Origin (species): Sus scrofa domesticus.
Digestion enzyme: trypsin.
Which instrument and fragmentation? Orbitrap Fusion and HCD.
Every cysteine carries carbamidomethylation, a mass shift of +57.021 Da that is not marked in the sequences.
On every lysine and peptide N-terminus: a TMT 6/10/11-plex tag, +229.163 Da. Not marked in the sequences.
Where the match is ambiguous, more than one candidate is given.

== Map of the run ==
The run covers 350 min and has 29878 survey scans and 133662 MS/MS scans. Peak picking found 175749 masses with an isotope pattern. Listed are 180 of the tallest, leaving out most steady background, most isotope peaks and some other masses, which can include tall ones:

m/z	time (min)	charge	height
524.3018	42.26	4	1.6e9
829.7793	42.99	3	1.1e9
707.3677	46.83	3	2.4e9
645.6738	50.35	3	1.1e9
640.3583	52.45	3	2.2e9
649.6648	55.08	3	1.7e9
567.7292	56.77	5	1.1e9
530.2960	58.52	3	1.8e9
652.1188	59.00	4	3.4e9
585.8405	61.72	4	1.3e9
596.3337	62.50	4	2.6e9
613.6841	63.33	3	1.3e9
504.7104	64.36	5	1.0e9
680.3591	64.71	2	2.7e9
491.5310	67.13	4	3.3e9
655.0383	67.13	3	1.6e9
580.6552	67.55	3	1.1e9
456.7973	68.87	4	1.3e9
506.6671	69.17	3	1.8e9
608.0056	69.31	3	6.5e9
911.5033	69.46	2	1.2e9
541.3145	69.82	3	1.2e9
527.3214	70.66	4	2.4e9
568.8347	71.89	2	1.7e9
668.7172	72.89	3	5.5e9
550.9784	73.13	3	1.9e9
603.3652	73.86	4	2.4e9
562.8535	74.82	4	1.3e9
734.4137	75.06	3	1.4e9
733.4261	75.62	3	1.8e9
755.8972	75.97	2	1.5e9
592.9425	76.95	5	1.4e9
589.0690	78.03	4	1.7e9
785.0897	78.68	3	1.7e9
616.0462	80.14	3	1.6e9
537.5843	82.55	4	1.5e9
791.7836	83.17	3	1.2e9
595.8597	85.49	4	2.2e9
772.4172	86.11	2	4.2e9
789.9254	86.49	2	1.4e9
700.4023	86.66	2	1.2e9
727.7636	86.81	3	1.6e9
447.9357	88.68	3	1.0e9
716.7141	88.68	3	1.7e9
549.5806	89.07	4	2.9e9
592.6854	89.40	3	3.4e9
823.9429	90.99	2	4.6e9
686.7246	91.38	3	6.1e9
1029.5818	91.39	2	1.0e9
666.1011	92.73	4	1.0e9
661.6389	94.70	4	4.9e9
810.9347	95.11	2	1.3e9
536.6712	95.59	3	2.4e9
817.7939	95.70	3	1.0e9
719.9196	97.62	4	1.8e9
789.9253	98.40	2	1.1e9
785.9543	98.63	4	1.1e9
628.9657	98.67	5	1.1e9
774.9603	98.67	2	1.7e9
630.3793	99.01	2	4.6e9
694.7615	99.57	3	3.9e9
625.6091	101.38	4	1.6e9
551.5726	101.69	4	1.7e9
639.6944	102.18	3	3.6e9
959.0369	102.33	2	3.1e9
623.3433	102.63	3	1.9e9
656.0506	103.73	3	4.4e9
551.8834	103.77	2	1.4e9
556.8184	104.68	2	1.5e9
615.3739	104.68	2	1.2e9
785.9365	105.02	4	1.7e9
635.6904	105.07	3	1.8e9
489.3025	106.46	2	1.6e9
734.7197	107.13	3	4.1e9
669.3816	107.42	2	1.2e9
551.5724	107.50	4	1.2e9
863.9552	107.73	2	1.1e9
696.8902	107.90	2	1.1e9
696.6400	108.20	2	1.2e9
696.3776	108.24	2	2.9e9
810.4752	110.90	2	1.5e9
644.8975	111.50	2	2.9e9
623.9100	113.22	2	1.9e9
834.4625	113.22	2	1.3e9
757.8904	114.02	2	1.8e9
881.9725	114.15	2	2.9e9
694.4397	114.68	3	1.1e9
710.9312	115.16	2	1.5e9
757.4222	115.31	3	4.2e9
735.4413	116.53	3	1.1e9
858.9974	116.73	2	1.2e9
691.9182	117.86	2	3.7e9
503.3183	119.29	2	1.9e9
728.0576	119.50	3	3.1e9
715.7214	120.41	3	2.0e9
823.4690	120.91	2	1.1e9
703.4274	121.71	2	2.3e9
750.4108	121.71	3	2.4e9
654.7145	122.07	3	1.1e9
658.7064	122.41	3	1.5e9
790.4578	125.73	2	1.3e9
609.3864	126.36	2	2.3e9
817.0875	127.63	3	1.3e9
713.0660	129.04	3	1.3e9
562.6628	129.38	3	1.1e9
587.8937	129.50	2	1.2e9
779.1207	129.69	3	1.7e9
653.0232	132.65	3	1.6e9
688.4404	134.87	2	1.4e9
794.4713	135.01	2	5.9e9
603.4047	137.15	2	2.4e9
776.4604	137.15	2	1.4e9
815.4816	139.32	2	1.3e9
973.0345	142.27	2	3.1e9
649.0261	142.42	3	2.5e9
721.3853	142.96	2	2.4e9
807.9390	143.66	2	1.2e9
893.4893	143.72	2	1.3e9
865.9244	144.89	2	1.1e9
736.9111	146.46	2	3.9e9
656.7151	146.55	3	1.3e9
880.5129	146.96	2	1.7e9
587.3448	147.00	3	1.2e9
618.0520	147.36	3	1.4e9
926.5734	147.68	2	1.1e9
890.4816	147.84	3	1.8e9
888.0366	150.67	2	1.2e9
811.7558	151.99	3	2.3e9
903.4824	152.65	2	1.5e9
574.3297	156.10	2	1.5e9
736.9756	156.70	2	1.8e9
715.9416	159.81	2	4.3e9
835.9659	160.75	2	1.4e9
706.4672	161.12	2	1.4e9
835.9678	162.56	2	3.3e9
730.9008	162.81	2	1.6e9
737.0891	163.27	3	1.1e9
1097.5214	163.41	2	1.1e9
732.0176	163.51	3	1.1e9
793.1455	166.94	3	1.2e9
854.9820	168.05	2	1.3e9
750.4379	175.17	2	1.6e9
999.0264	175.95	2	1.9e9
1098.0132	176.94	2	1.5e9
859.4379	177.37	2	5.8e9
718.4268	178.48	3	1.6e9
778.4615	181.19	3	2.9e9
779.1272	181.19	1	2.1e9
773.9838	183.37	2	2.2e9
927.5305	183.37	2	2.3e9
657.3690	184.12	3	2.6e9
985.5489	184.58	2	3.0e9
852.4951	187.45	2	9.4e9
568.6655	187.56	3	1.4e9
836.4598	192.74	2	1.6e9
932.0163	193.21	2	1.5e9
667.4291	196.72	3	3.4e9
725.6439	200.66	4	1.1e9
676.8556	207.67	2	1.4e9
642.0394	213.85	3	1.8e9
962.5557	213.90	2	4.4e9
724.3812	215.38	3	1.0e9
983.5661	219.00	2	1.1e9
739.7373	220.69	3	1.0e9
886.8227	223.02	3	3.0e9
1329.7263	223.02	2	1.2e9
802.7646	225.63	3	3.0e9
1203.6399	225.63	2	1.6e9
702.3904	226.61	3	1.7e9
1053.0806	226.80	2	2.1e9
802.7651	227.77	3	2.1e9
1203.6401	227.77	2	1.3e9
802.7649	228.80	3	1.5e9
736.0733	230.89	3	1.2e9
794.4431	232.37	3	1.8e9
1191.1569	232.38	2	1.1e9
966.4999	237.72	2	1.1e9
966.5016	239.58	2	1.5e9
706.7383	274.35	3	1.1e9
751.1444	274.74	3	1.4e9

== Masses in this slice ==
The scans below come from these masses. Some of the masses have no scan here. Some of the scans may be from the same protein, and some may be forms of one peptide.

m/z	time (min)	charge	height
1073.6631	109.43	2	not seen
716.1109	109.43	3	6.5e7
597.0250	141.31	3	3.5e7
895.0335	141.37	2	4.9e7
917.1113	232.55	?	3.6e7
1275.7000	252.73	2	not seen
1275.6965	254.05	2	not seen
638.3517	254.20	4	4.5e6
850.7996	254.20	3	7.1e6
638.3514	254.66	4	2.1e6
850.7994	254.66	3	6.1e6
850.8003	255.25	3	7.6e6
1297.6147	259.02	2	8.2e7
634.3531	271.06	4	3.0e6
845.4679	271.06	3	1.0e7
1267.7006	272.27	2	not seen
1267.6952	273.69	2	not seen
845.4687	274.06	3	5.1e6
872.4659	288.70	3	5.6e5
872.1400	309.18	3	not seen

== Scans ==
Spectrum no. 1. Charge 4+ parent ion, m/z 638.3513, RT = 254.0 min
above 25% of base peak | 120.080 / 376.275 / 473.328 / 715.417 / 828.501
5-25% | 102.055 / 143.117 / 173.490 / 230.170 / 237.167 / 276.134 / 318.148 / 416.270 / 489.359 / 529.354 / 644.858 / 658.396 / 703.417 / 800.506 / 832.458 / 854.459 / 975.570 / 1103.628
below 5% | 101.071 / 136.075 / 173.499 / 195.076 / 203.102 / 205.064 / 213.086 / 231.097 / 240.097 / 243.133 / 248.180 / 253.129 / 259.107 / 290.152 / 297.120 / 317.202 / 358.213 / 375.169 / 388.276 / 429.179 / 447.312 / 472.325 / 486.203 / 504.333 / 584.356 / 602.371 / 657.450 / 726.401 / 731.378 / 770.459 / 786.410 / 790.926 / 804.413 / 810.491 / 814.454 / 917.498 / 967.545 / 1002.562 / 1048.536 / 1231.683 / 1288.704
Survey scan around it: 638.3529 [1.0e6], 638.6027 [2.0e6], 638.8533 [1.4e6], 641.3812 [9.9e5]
Peptide: SVIEGLFQQGLM(ox)GIETEPK
Estimated confidence: 0.99
Source protein: Short/branched chain specific acyl-CoA dehydrogenase, mitochondrial (ACADSB, A0A4X1SF08)
Peak labels: y1 = 376.275 | y2 = 473.328 | y2^2 = 237.167 | y3 = 602.371 | y4 = 703.417 | y5 = 832.458 | y7 = 1002.562 | b1 = 317.202 | b2 = 416.270 | b3 = 529.354 | b4 = 658.396 | b5 = 715.417 | b6 = 828.501 | b7 = 975.570 | b8 = 1103.628 | b9 = 1231.683 | b10 = 1288.704 | y3-18 = 584.356 | y5-18 = 814.454 | b6-18 = 810.491 | a2 = 388.276 | a6 = 800.506 | internal ET-28 = 203.102 | internal M(ox)G = 205.064 | internal ET-18 = 213.086 | internal ET = 231.097 | internal IE = 243.133 | internal FQ = 276.134 | internal GLM(ox) = 318.148 | internal GLM(ox)G = 375.169 | Imm-Q = 101.071 | Imm-E = 102.055 | Imm-F = 120.080 | intact tag = 230.170

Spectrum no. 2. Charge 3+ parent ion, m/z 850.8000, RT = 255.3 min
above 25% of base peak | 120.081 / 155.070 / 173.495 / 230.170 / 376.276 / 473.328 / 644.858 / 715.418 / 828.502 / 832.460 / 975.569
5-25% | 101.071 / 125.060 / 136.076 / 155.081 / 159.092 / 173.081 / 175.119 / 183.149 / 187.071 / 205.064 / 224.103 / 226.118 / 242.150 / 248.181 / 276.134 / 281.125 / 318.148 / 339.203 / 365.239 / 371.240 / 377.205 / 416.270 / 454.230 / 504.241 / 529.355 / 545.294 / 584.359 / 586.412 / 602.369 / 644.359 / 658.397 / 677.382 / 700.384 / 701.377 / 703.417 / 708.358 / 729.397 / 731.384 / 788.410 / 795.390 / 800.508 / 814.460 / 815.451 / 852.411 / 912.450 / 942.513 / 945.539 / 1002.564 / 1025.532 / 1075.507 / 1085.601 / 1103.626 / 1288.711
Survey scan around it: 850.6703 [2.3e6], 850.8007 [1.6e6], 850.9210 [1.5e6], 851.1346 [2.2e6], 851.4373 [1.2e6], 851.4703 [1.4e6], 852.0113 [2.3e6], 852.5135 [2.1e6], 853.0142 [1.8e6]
Same neutral mass as scan 1, at another charge. Recurring here: scan 1's b8, b10, y1, y2, y3, y4, y5 and y7.
Peptide: SVIEGLFQQGLM(ox)GIETEPK
Estimated confidence: 0.99
Source protein: Short/branched chain specific acyl-CoA dehydrogenase, mitochondrial (ACADSB, A0A4X1SF08)
Peak labels: y1 = 376.276 | y2 = 473.328 | y3 = 602.369 | y4 = 703.417 | y5 = 832.460 | y6 = 945.539 | y7 = 1002.564 | y12^2 = 788.410 | b2 = 416.270 | b3 = 529.355 | b4 = 658.397 | b5 = 715.418 | b6 = 828.502 | b7 = 975.569 | b8 = 1103.626 | b10 = 1288.711 | y3-18 = 584.359 | y8-64 = 1085.601 | a6 = 800.508 | internal EG = 187.071 | internal M(ox)G = 205.064 | internal FQ = 276.134 | internal GLM(ox) = 318.148 | Imm-Q = 101.071 | Imm-F = 120.081 | intact tag = 230.170

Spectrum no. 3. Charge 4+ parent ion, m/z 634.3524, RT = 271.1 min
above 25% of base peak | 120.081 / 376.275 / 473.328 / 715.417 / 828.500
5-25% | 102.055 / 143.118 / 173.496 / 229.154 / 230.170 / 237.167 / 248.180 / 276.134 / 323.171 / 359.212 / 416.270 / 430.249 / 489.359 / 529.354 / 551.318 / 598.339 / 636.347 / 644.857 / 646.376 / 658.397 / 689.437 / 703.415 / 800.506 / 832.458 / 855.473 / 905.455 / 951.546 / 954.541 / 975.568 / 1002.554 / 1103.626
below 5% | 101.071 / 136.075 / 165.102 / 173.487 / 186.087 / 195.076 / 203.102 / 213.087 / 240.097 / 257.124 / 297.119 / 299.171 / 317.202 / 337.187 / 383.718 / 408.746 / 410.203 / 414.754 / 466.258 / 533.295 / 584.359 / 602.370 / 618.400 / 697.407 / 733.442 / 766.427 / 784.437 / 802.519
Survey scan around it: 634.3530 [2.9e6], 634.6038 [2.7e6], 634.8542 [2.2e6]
Against scan 1, this peptide measures about 16.00 Da lighter. Recurring here: scan 1's b7, b8, y1, y2, y2^2, y3, y4 and y5.
Peptide: SVIEGLFQQGLMGIETEPK
Estimated confidence: 0.99
Source protein: Short/branched chain specific acyl-CoA dehydrogenase, mitochondrial (ACADSB, A0A4X1SF08)
Peak labels: y1 = 376.275 | y2 = 473.328 | y2^2 = 237.167 | y3 = 602.370 | y4 = 703.415 | y5 = 832.458 | b1 = 317.202 | b2 = 416.270 | b3 = 529.354 | b4 = 658.397 | b5 = 715.417 | b6 = 828.500 | b7 = 975.568 | b8 = 1103.626 | y3-18 = 584.359 | b5-18 = 697.407 | a6 = 800.506 | internal QG = 186.087 | internal QQ = 257.124 | internal FQ = 276.134 | internal QGL = 299.171 | Imm-Q = 101.071 | Imm-E = 102.055 | Imm-F = 120.081 | intact tag = 230.170

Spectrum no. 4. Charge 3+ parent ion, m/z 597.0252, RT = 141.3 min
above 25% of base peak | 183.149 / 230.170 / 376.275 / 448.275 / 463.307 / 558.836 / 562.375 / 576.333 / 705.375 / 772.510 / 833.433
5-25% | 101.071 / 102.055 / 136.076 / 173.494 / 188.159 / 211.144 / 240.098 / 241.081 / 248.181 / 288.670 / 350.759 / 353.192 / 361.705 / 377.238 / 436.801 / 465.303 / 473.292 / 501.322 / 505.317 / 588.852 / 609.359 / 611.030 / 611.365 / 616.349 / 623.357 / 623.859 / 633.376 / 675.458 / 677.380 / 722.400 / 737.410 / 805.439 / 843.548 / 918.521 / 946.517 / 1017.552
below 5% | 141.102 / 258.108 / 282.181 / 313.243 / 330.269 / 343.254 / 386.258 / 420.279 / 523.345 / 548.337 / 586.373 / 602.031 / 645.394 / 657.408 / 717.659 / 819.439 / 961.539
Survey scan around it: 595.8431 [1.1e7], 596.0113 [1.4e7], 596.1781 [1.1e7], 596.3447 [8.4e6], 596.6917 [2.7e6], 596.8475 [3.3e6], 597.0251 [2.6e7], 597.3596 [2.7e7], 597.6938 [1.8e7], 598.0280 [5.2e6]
Peptide: FAQEQIAPLVSK
Estimated confidence: 0.99
Source protein: Short/branched chain specific acyl-CoA dehydrogenase, mitochondrial (ACADSB, A0A4X1SF08)
Peak labels: y1 = 376.275 | y2 = 463.307 | y3 = 562.375 | y4 = 675.458 | y5 = 772.510 | y6 = 843.548 | b1 = 377.238 | b2 = 448.275 | b3 = 576.333 | b4 = 705.375 | b5 = 833.433 | b6 = 946.517 | b7 = 1017.552 | a2 = 420.279 | a3 = 548.337 | a4 = 677.380 | a5 = 805.439 | a6 = 918.521 | internal PL-28 = 183.149 | internal PL = 211.144 | internal QE-18 = 240.098 | internal QE = 258.108 | internal IAP = 282.181 | Imm-Q = 101.071 | Imm-E = 102.055 | intact tag = 230.170

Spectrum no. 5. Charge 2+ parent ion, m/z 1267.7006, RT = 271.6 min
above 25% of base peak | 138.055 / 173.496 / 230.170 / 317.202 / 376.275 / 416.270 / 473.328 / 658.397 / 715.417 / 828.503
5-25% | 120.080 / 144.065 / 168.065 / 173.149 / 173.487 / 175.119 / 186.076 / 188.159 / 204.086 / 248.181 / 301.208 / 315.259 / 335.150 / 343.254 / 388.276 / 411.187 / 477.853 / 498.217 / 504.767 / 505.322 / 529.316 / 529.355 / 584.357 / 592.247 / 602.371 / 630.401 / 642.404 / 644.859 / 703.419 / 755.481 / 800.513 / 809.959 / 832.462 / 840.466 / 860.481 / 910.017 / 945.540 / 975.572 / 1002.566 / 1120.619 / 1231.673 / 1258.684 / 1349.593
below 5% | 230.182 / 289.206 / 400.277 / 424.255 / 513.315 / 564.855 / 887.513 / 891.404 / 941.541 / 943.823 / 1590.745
Same neutral mass as scan 3, at another charge. Recurring here: scan 3's b5, b6, b7, y1, y2, y3, y4 and y5.
Peptide: SVIEGLFQQGLMGIETEPK
Estimated confidence: 0.99
Source protein: Short/branched chain specific acyl-CoA dehydrogenase, mitochondrial (ACADSB, A0A4X1SF08)
Peak labels: y1 = 376.275 | y2 = 473.328 | y3 = 602.371 | y4 = 703.419 | y5 = 832.462 | y6 = 945.540 | y7 = 1002.566 | b1 = 317.202 | b2 = 416.270 | b3 = 529.355 | b4 = 658.397 | b5 = 715.417 | b6 = 828.503 | b7 = 975.572 | y3-18 = 584.357 | a1 = 289.206 | a2 = 388.276 | a4 = 630.401 | a6 = 800.513 | precursor-18^2 = 1258.684 | Imm-F = 120.080 | intact tag = 230.170

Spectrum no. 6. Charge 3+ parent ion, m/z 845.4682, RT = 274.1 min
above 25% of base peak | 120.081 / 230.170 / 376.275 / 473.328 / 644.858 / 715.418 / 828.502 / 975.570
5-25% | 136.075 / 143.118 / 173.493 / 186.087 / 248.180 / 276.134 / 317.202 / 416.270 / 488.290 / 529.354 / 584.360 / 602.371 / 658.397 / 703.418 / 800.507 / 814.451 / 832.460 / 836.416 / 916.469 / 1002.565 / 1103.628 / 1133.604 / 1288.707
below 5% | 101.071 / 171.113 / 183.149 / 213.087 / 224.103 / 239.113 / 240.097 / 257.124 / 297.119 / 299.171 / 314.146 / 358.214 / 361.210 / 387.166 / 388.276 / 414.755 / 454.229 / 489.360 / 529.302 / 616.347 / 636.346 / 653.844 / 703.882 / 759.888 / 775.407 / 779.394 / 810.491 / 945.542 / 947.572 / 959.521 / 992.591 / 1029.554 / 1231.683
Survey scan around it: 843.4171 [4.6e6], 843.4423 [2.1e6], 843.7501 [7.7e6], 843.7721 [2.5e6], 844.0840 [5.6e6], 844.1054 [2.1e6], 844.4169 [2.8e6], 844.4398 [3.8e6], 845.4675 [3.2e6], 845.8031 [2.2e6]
Same neutral mass as scan 3, in a different charge state, but 3 min later. Recurring here: scan 3's b6, b7, b8, y1, y2, y3, y4 and y5.
Peptide: SVIEGLFQQGLMGIETEPK
Estimated confidence: 0.99
Source protein: Short/branched chain specific acyl-CoA dehydrogenase, mitochondrial (ACADSB, A0A4X1SF08)
Peak labels: y1 = 376.275 | y2 = 473.328 | y3 = 602.371 | y4 = 703.418 | y5 = 832.460 | y6 = 945.542 | y7 = 1002.565 | y8 = 1133.604 | b1 = 317.202 | b2 = 416.270 | b3 = 529.354 | b4 = 658.397 | b5 = 715.418 | b6 = 828.502 | b7 = 975.570 | b8 = 1103.628 | b9 = 1231.683 | b10 = 1288.707 | y3-18 = 584.360 | y5-18 = 814.451 | b6-18 = 810.491 | a2 = 388.276 | a6 = 800.507 | a7 = 947.572 | internal GL-28 = 143.118 | internal GL = 171.113 | internal QG = 186.087 | internal QQ = 257.124 | internal FQ = 276.134 | internal QGL = 299.171 | internal QQG = 314.146 | Imm-Q = 101.071 | Imm-F = 120.081 | intact tag = 230.170

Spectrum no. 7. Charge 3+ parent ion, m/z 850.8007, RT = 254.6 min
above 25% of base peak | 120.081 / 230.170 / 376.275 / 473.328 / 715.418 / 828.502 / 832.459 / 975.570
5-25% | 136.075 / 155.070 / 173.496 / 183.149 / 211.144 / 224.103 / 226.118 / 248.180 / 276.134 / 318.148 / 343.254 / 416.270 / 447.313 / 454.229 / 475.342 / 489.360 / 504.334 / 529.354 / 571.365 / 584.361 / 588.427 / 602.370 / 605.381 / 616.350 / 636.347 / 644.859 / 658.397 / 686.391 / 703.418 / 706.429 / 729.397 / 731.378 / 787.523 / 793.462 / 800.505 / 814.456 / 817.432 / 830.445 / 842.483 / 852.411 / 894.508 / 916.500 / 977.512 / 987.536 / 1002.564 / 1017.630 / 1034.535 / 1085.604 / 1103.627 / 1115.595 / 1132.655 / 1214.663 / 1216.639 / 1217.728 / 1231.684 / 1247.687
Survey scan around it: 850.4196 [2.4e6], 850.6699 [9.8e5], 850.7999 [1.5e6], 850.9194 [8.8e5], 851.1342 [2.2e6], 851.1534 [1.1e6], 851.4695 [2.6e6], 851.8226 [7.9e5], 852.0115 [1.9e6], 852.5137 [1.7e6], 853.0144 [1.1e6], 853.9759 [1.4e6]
The same precursor as scan 2. The peaks in common include that scan's b7, b8, y1, y2, y3, y4, y5 and y7.
Peptide: SVIEGLFQQGLM(ox)GIETEPK
Estimated confidence: 0.99
Source protein: Short/branched chain specific acyl-CoA dehydrogenase, mitochondrial (ACADSB, A0A4X1SF08)
Peak labels: y1 = 376.275 | y2 = 473.328 | y3 = 602.370 | y4 = 703.418 | y5 = 832.459 | y7 = 1002.564 | b2 = 416.270 | b3 = 529.354 | b4 = 658.397 | b5 = 715.418 | b6 = 828.502 | b7 = 975.570 | b8 = 1103.627 | b9 = 1231.684 | y3-18 = 584.361 | y4-17 = 686.391 | y5-18 = 814.456 | y8-64 = 1085.604 | b9-17 = 1214.663 | a6 = 800.505 | internal FQ = 276.134 | internal GLM(ox) = 318.148 | Imm-F = 120.081 | intact tag = 230.170

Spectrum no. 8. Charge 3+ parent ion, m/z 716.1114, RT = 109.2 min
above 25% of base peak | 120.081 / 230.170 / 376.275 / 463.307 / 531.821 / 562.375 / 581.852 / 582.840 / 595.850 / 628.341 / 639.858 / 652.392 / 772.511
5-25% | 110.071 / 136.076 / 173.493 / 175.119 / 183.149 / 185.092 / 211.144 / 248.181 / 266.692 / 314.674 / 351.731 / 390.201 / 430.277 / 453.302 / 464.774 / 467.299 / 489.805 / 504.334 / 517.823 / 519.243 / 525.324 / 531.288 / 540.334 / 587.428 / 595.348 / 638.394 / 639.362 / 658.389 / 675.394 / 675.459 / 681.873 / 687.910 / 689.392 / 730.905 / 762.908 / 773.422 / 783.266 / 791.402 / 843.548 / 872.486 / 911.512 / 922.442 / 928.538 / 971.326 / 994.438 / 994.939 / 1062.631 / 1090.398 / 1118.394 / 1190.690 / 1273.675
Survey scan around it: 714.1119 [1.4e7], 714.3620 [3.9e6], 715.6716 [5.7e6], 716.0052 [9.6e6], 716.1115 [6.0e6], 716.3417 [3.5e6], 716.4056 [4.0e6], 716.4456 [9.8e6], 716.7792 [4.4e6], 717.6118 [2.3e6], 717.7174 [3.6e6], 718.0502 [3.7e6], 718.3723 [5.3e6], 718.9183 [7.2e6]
Against scan 4, this peptide measures about 357.26 Da heavier. Recurring here: that scan's y1, y2, y3, y4, y5 and y6. Moved by the same mass: scan 4's b4 to 1062.631 (b5 here), b5 to 1190.690 (b6 here).
Peptide: KFAQEQIAPLVSK
Estimated confidence: 0.99
Source protein: Short/branched chain specific acyl-CoA dehydrogenase, mitochondrial (ACADSB, A0A4X1SF08)
Peak labels: y1 = 376.275 | y2 = 463.307 | y3 = 562.375 | y4 = 675.459 | y5 = 772.511 | y6 = 843.548 | b1 = 587.428 | b4^2 = 467.299 | b5 = 1062.631 | b5^2 = 531.821 | b6 = 1190.690 | b6^2 = 595.850 | b7^2 = 652.392 | b8^2 = 687.910 | Imm-F = 120.081 | intact tag = 230.170

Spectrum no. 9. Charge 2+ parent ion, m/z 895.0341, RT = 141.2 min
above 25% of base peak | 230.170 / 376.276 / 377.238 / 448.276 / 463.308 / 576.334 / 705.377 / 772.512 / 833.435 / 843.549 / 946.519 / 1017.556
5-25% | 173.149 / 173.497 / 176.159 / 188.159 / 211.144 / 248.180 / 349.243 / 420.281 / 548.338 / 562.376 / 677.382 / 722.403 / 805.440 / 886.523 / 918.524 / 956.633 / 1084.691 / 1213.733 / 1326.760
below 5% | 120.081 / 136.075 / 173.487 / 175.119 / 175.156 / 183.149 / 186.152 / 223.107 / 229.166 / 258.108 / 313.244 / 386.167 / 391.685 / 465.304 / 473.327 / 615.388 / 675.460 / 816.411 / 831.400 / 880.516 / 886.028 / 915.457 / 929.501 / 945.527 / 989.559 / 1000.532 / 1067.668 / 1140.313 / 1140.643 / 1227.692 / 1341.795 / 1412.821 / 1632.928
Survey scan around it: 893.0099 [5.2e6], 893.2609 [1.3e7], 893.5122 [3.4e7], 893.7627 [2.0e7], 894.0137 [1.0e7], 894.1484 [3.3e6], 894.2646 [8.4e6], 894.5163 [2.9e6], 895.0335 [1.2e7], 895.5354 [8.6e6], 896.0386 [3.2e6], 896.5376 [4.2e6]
Same neutral mass as scan 4, at another charge and at about the same time. Recurring here: that scan's b6, b7, y1, y2, y3, y4, y5 and y6.
Peptide: FAQEQIAPLVSK
Estimated confidence: 0.99
Source protein: Short/branched chain specific acyl-CoA dehydrogenase, mitochondrial (ACADSB, A0A4X1SF08)
Peak labels: y1 = 376.276 | y2 = 463.308 | y3 = 562.376 | y4 = 675.460 | y5 = 772.512 | y6 = 843.549 | y7 = 956.633 | y8 = 1084.691 | y9 = 1213.733 | y10 = 1341.795 | y11 = 1412.821 | b1 = 377.238 | b2 = 448.276 | b3 = 576.334 | b4 = 705.377 | b5 = 833.435 | b6 = 946.519 | b7 = 1017.556 | b9 = 1227.692 | b10 = 1326.760 | y8-17 = 1067.668 | b5-17 = 816.411 | b6-17 = 929.501 | b7-17 = 1000.532 | a1 = 349.243 | a2 = 420.281 | a3 = 548.338 | a4 = 677.382 | a5 = 805.440 | a6 = 918.524 | a7 = 989.559 | precursor-18^2 = 886.028 | precursor-17^2 = 886.523 | internal PL-28 = 183.149 | internal PL = 211.144 | internal QE = 258.108 | internal QEQ = 386.167 | Imm-F = 120.081 | intact tag = 230.170

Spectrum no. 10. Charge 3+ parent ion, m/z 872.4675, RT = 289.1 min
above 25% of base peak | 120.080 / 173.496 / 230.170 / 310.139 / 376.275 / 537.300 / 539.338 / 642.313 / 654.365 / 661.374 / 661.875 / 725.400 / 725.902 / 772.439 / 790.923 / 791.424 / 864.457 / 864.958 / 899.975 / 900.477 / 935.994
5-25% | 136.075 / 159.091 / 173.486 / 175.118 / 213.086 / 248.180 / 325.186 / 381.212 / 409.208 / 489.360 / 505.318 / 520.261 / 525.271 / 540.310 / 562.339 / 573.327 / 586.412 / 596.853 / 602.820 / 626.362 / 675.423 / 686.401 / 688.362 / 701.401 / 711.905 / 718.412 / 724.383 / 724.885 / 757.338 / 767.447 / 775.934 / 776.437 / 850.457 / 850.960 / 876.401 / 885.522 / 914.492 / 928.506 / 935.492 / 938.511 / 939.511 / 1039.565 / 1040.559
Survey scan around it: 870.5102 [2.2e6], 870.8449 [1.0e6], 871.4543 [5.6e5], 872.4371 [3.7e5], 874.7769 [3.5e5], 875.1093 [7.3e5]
Peptide: VDASVALVCDLQNTVIN(deam)DLIGR
Estimated confidence: 0.50
Alternatives: VDASVALVCDLQN(deam)TVINDLIGR, 0.05; something unlisted, 0.45
Source protein: Short/branched chain specific acyl-CoA dehydrogenase, mitochondrial (ACADSB, A0A4X1SF08), if the peptide is right
Peak labels, taking the likeliest candidate: y1 = 175.118 | y6 = 688.362 | b5 = 701.401 | b6 = 772.439 | b7 = 885.522 | intact tag = 230.170

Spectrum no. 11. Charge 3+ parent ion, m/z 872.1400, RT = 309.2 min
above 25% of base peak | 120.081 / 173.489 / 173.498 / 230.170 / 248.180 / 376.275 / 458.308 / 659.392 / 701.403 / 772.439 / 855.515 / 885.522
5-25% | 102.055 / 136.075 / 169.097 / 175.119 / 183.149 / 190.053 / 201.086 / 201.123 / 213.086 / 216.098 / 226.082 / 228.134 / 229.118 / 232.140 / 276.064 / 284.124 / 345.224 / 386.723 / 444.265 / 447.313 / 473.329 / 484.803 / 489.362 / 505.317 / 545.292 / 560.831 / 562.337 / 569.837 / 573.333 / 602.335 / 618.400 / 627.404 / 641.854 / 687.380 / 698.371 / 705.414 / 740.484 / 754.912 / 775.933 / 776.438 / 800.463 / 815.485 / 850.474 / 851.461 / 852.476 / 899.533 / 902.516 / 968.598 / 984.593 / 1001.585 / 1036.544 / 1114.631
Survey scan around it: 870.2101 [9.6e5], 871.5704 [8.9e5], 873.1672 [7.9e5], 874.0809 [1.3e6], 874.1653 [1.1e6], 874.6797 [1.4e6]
Peptide: VDASVALVCDLQNTVINDLIGR
Estimated confidence: 0.99
Source protein: Short/branched chain specific acyl-CoA dehydrogenase, mitochondrial (ACADSB, A0A4X1SF08)
Peak labels: y1 = 175.119 | y2 = 232.140 | y3 = 345.224 | y4 = 458.308 | y5 = 573.333 | y6 = 687.380 | y7 = 800.463 | y8 = 899.533 | y10 = 1114.631 | b2 = 444.265 | b4 = 602.335 | b5 = 701.403 | b6 = 772.439 | b7 = 885.522 | b8 = 984.593 | intact tag = 230.170

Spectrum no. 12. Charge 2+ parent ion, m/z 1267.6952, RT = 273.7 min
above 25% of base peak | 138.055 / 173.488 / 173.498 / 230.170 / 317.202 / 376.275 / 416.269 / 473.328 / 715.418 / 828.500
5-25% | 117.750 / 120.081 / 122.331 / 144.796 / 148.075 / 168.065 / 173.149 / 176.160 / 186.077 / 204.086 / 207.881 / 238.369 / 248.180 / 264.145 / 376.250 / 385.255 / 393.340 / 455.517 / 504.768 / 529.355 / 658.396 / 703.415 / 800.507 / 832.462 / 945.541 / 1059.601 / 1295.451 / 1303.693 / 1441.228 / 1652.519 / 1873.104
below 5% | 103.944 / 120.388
Same neutral mass as scan 3, at another charge, but 3 min later. The peaks in common include that scan's b3, b4, b5, b6, y1, y2, y4 and y5.
Peptide: SVIEGLFQQGLMGIETEPK
Estimated confidence: 0.99
Source protein: Short/branched chain specific acyl-CoA dehydrogenase, mitochondrial (ACADSB, A0A4X1SF08)
Peak labels: y1 = 376.275 | y2 = 473.328 | y4 = 703.415 | y5 = 832.462 | y6 = 945.541 | b1 = 317.202 | b2 = 416.269 | b3 = 529.355 | b4 = 658.396 | b5 = 715.418 | b6 = 828.500 | a6 = 800.507 | Imm-F = 120.081 | intact tag = 230.170

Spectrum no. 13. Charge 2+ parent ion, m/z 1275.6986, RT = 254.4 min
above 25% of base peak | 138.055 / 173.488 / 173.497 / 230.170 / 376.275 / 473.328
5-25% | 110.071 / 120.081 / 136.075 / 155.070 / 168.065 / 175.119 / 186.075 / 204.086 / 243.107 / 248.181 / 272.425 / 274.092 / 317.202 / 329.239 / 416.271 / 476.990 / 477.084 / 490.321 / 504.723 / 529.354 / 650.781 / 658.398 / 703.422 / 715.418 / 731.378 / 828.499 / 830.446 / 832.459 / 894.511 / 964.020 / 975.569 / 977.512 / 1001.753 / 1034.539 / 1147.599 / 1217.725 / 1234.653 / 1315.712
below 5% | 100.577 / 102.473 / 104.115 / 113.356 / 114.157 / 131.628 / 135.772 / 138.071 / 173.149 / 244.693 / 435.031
Same neutral mass as scan 7, in a different charge state and at about the same time. Recurring here: that scan's b4, b5, b6, b7, y1, y2, y4 and y5.
Peptide: SVIEGLFQQGLM(ox)GIETEPK
Estimated confidence: 0.99
Source protein: Short/branched chain specific acyl-CoA dehydrogenase, mitochondrial (ACADSB, A0A4X1SF08)
Peak labels: y1 = 376.275 | y2 = 473.328 | y4 = 703.422 | y5 = 832.459 | b1 = 317.202 | b2 = 416.271 | b3 = 529.354 | b4 = 658.398 | b5 = 715.418 | b6 = 828.499 | b7 = 975.569 | Imm-F = 120.081 | intact tag = 230.170

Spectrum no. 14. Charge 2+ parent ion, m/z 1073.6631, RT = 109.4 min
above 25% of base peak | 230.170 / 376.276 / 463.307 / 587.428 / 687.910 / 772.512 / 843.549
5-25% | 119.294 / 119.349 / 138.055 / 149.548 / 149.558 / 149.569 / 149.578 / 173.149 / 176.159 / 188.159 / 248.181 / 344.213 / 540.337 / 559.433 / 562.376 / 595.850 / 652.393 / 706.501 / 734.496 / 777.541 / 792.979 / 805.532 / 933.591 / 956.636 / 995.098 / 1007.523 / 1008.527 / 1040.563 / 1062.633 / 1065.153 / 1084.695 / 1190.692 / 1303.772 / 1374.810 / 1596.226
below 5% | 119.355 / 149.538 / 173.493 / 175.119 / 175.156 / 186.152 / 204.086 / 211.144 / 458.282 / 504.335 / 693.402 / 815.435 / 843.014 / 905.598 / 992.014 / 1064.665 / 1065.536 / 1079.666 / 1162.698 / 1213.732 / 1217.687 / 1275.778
Same neutral mass as scan 8, at another charge and at about the same time. Recurring here: scan 8's b6^2, b7^2, b8^2, y1, y2, y3, y5 and y6.
Peptide: KFAQEQIAPLVSK
Estimated confidence: 0.99
Source protein: Short/branched chain specific acyl-CoA dehydrogenase, mitochondrial (ACADSB, A0A4X1SF08)
Peak labels: y1 = 376.276 | y2 = 463.307 | y3 = 562.376 | y5 = 772.512 | y6 = 843.549 | y7 = 956.636 | y8 = 1084.695 | y9 = 1213.732 | b1 = 587.428 | b2 = 734.496 | b3 = 805.532 | b4 = 933.591 | b5 = 1062.633 | b6 = 1190.692 | b6^2 = 595.850 | b7 = 1303.772 | b7^2 = 652.393 | b8 = 1374.810 | b8^2 = 687.910 | b10^2 = 792.979 | a1 = 559.433 | a2 = 706.501 | a3 = 777.541 | a4 = 905.598 | a6 = 1162.698 | a7 = 1275.778 | precursor-18^2 = 1064.665 | precursor-17^2 = 1065.153 | internal PL = 211.144 | intact tag = 230.170

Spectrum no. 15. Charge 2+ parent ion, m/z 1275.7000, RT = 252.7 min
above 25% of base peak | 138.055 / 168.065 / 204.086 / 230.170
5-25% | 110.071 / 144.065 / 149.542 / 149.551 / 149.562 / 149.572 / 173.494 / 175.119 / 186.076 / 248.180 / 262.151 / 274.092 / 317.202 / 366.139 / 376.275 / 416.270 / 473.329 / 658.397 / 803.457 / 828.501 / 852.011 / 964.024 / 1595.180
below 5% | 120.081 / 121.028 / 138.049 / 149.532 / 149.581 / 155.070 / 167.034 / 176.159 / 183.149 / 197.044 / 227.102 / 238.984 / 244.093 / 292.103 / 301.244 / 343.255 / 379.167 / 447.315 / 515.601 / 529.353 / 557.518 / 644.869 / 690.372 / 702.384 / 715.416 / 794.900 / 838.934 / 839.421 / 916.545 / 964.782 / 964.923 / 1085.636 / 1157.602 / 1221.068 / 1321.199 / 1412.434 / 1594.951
Same precursor as scan 13, but 2 min earlier. Recurring here: scan 13's b1, b2, b3, b4, b5, b6, y1 and y2.
Peptide: SVIEGLFQQGLM(ox)GIETEPK
Estimated confidence: 0.90
Source protein: Short/branched chain specific acyl-CoA dehydrogenase, mitochondrial (ACADSB, A0A4X1SF08)
Peak labels: y1 = 376.275 | y2 = 473.329 | b1 = 317.202 | b2 = 416.270 | b3 = 529.353 | b4 = 658.397 | b5 = 715.416 | b6 = 828.501 | Imm-F = 120.081 | intact tag = 230.170

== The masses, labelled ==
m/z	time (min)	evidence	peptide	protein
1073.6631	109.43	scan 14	KFAQEQIAPLVSK	ACADSB
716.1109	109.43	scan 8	KFAQEQIAPLVSK	ACADSB
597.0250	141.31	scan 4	FAQEQIAPLVSK	ACADSB
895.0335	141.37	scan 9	FAQEQIAPLVSK	ACADSB
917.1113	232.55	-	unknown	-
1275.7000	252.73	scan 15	SVIEGLFQQGLM(ox)GIETEPK	ACADSB
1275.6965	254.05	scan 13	SVIEGLFQQGLM(ox)GIETEPK	ACADSB
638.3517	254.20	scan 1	SVIEGLFQQGLM(ox)GIETEPK	ACADSB
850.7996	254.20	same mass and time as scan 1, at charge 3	SVIEGLFQQGLM(ox)GIETEPK	ACADSB
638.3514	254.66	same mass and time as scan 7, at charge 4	SVIEGLFQQGLM(ox)GIETEPK	ACADSB
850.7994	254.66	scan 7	SVIEGLFQQGLM(ox)GIETEPK	ACADSB
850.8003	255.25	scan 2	SVIEGLFQQGLM(ox)GIETEPK	ACADSB
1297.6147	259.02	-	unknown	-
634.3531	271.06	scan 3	SVIEGLFQQGLMGIETEPK	ACADSB
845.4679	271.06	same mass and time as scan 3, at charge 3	SVIEGLFQQGLMGIETEPK	ACADSB
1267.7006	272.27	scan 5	SVIEGLFQQGLMGIETEPK	ACADSB
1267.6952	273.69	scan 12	SVIEGLFQQGLMGIETEPK	ACADSB
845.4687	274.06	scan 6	SVIEGLFQQGLMGIETEPK	ACADSB
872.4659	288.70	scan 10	VDASVALVCDLQNTVIN(deam)DLIGR (only a guess)	ACADSB, if the peptide is right
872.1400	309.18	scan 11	VDASVALVCDLQNTVINDLIGR	ACADSB

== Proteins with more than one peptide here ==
- Scans 1, 2, 3, 4, 5, 6, 7, 8, 9, 11, 12, 13, 14 and 15: 4 peptides of Short/branched chain specific acyl-CoA dehydrogenase, mitochondrial (ACADSB, A0A4X1SF08). These scans cover residues 110-122, 132-150 and 171-192 of its 472 residues. Scan 10 may belong here too.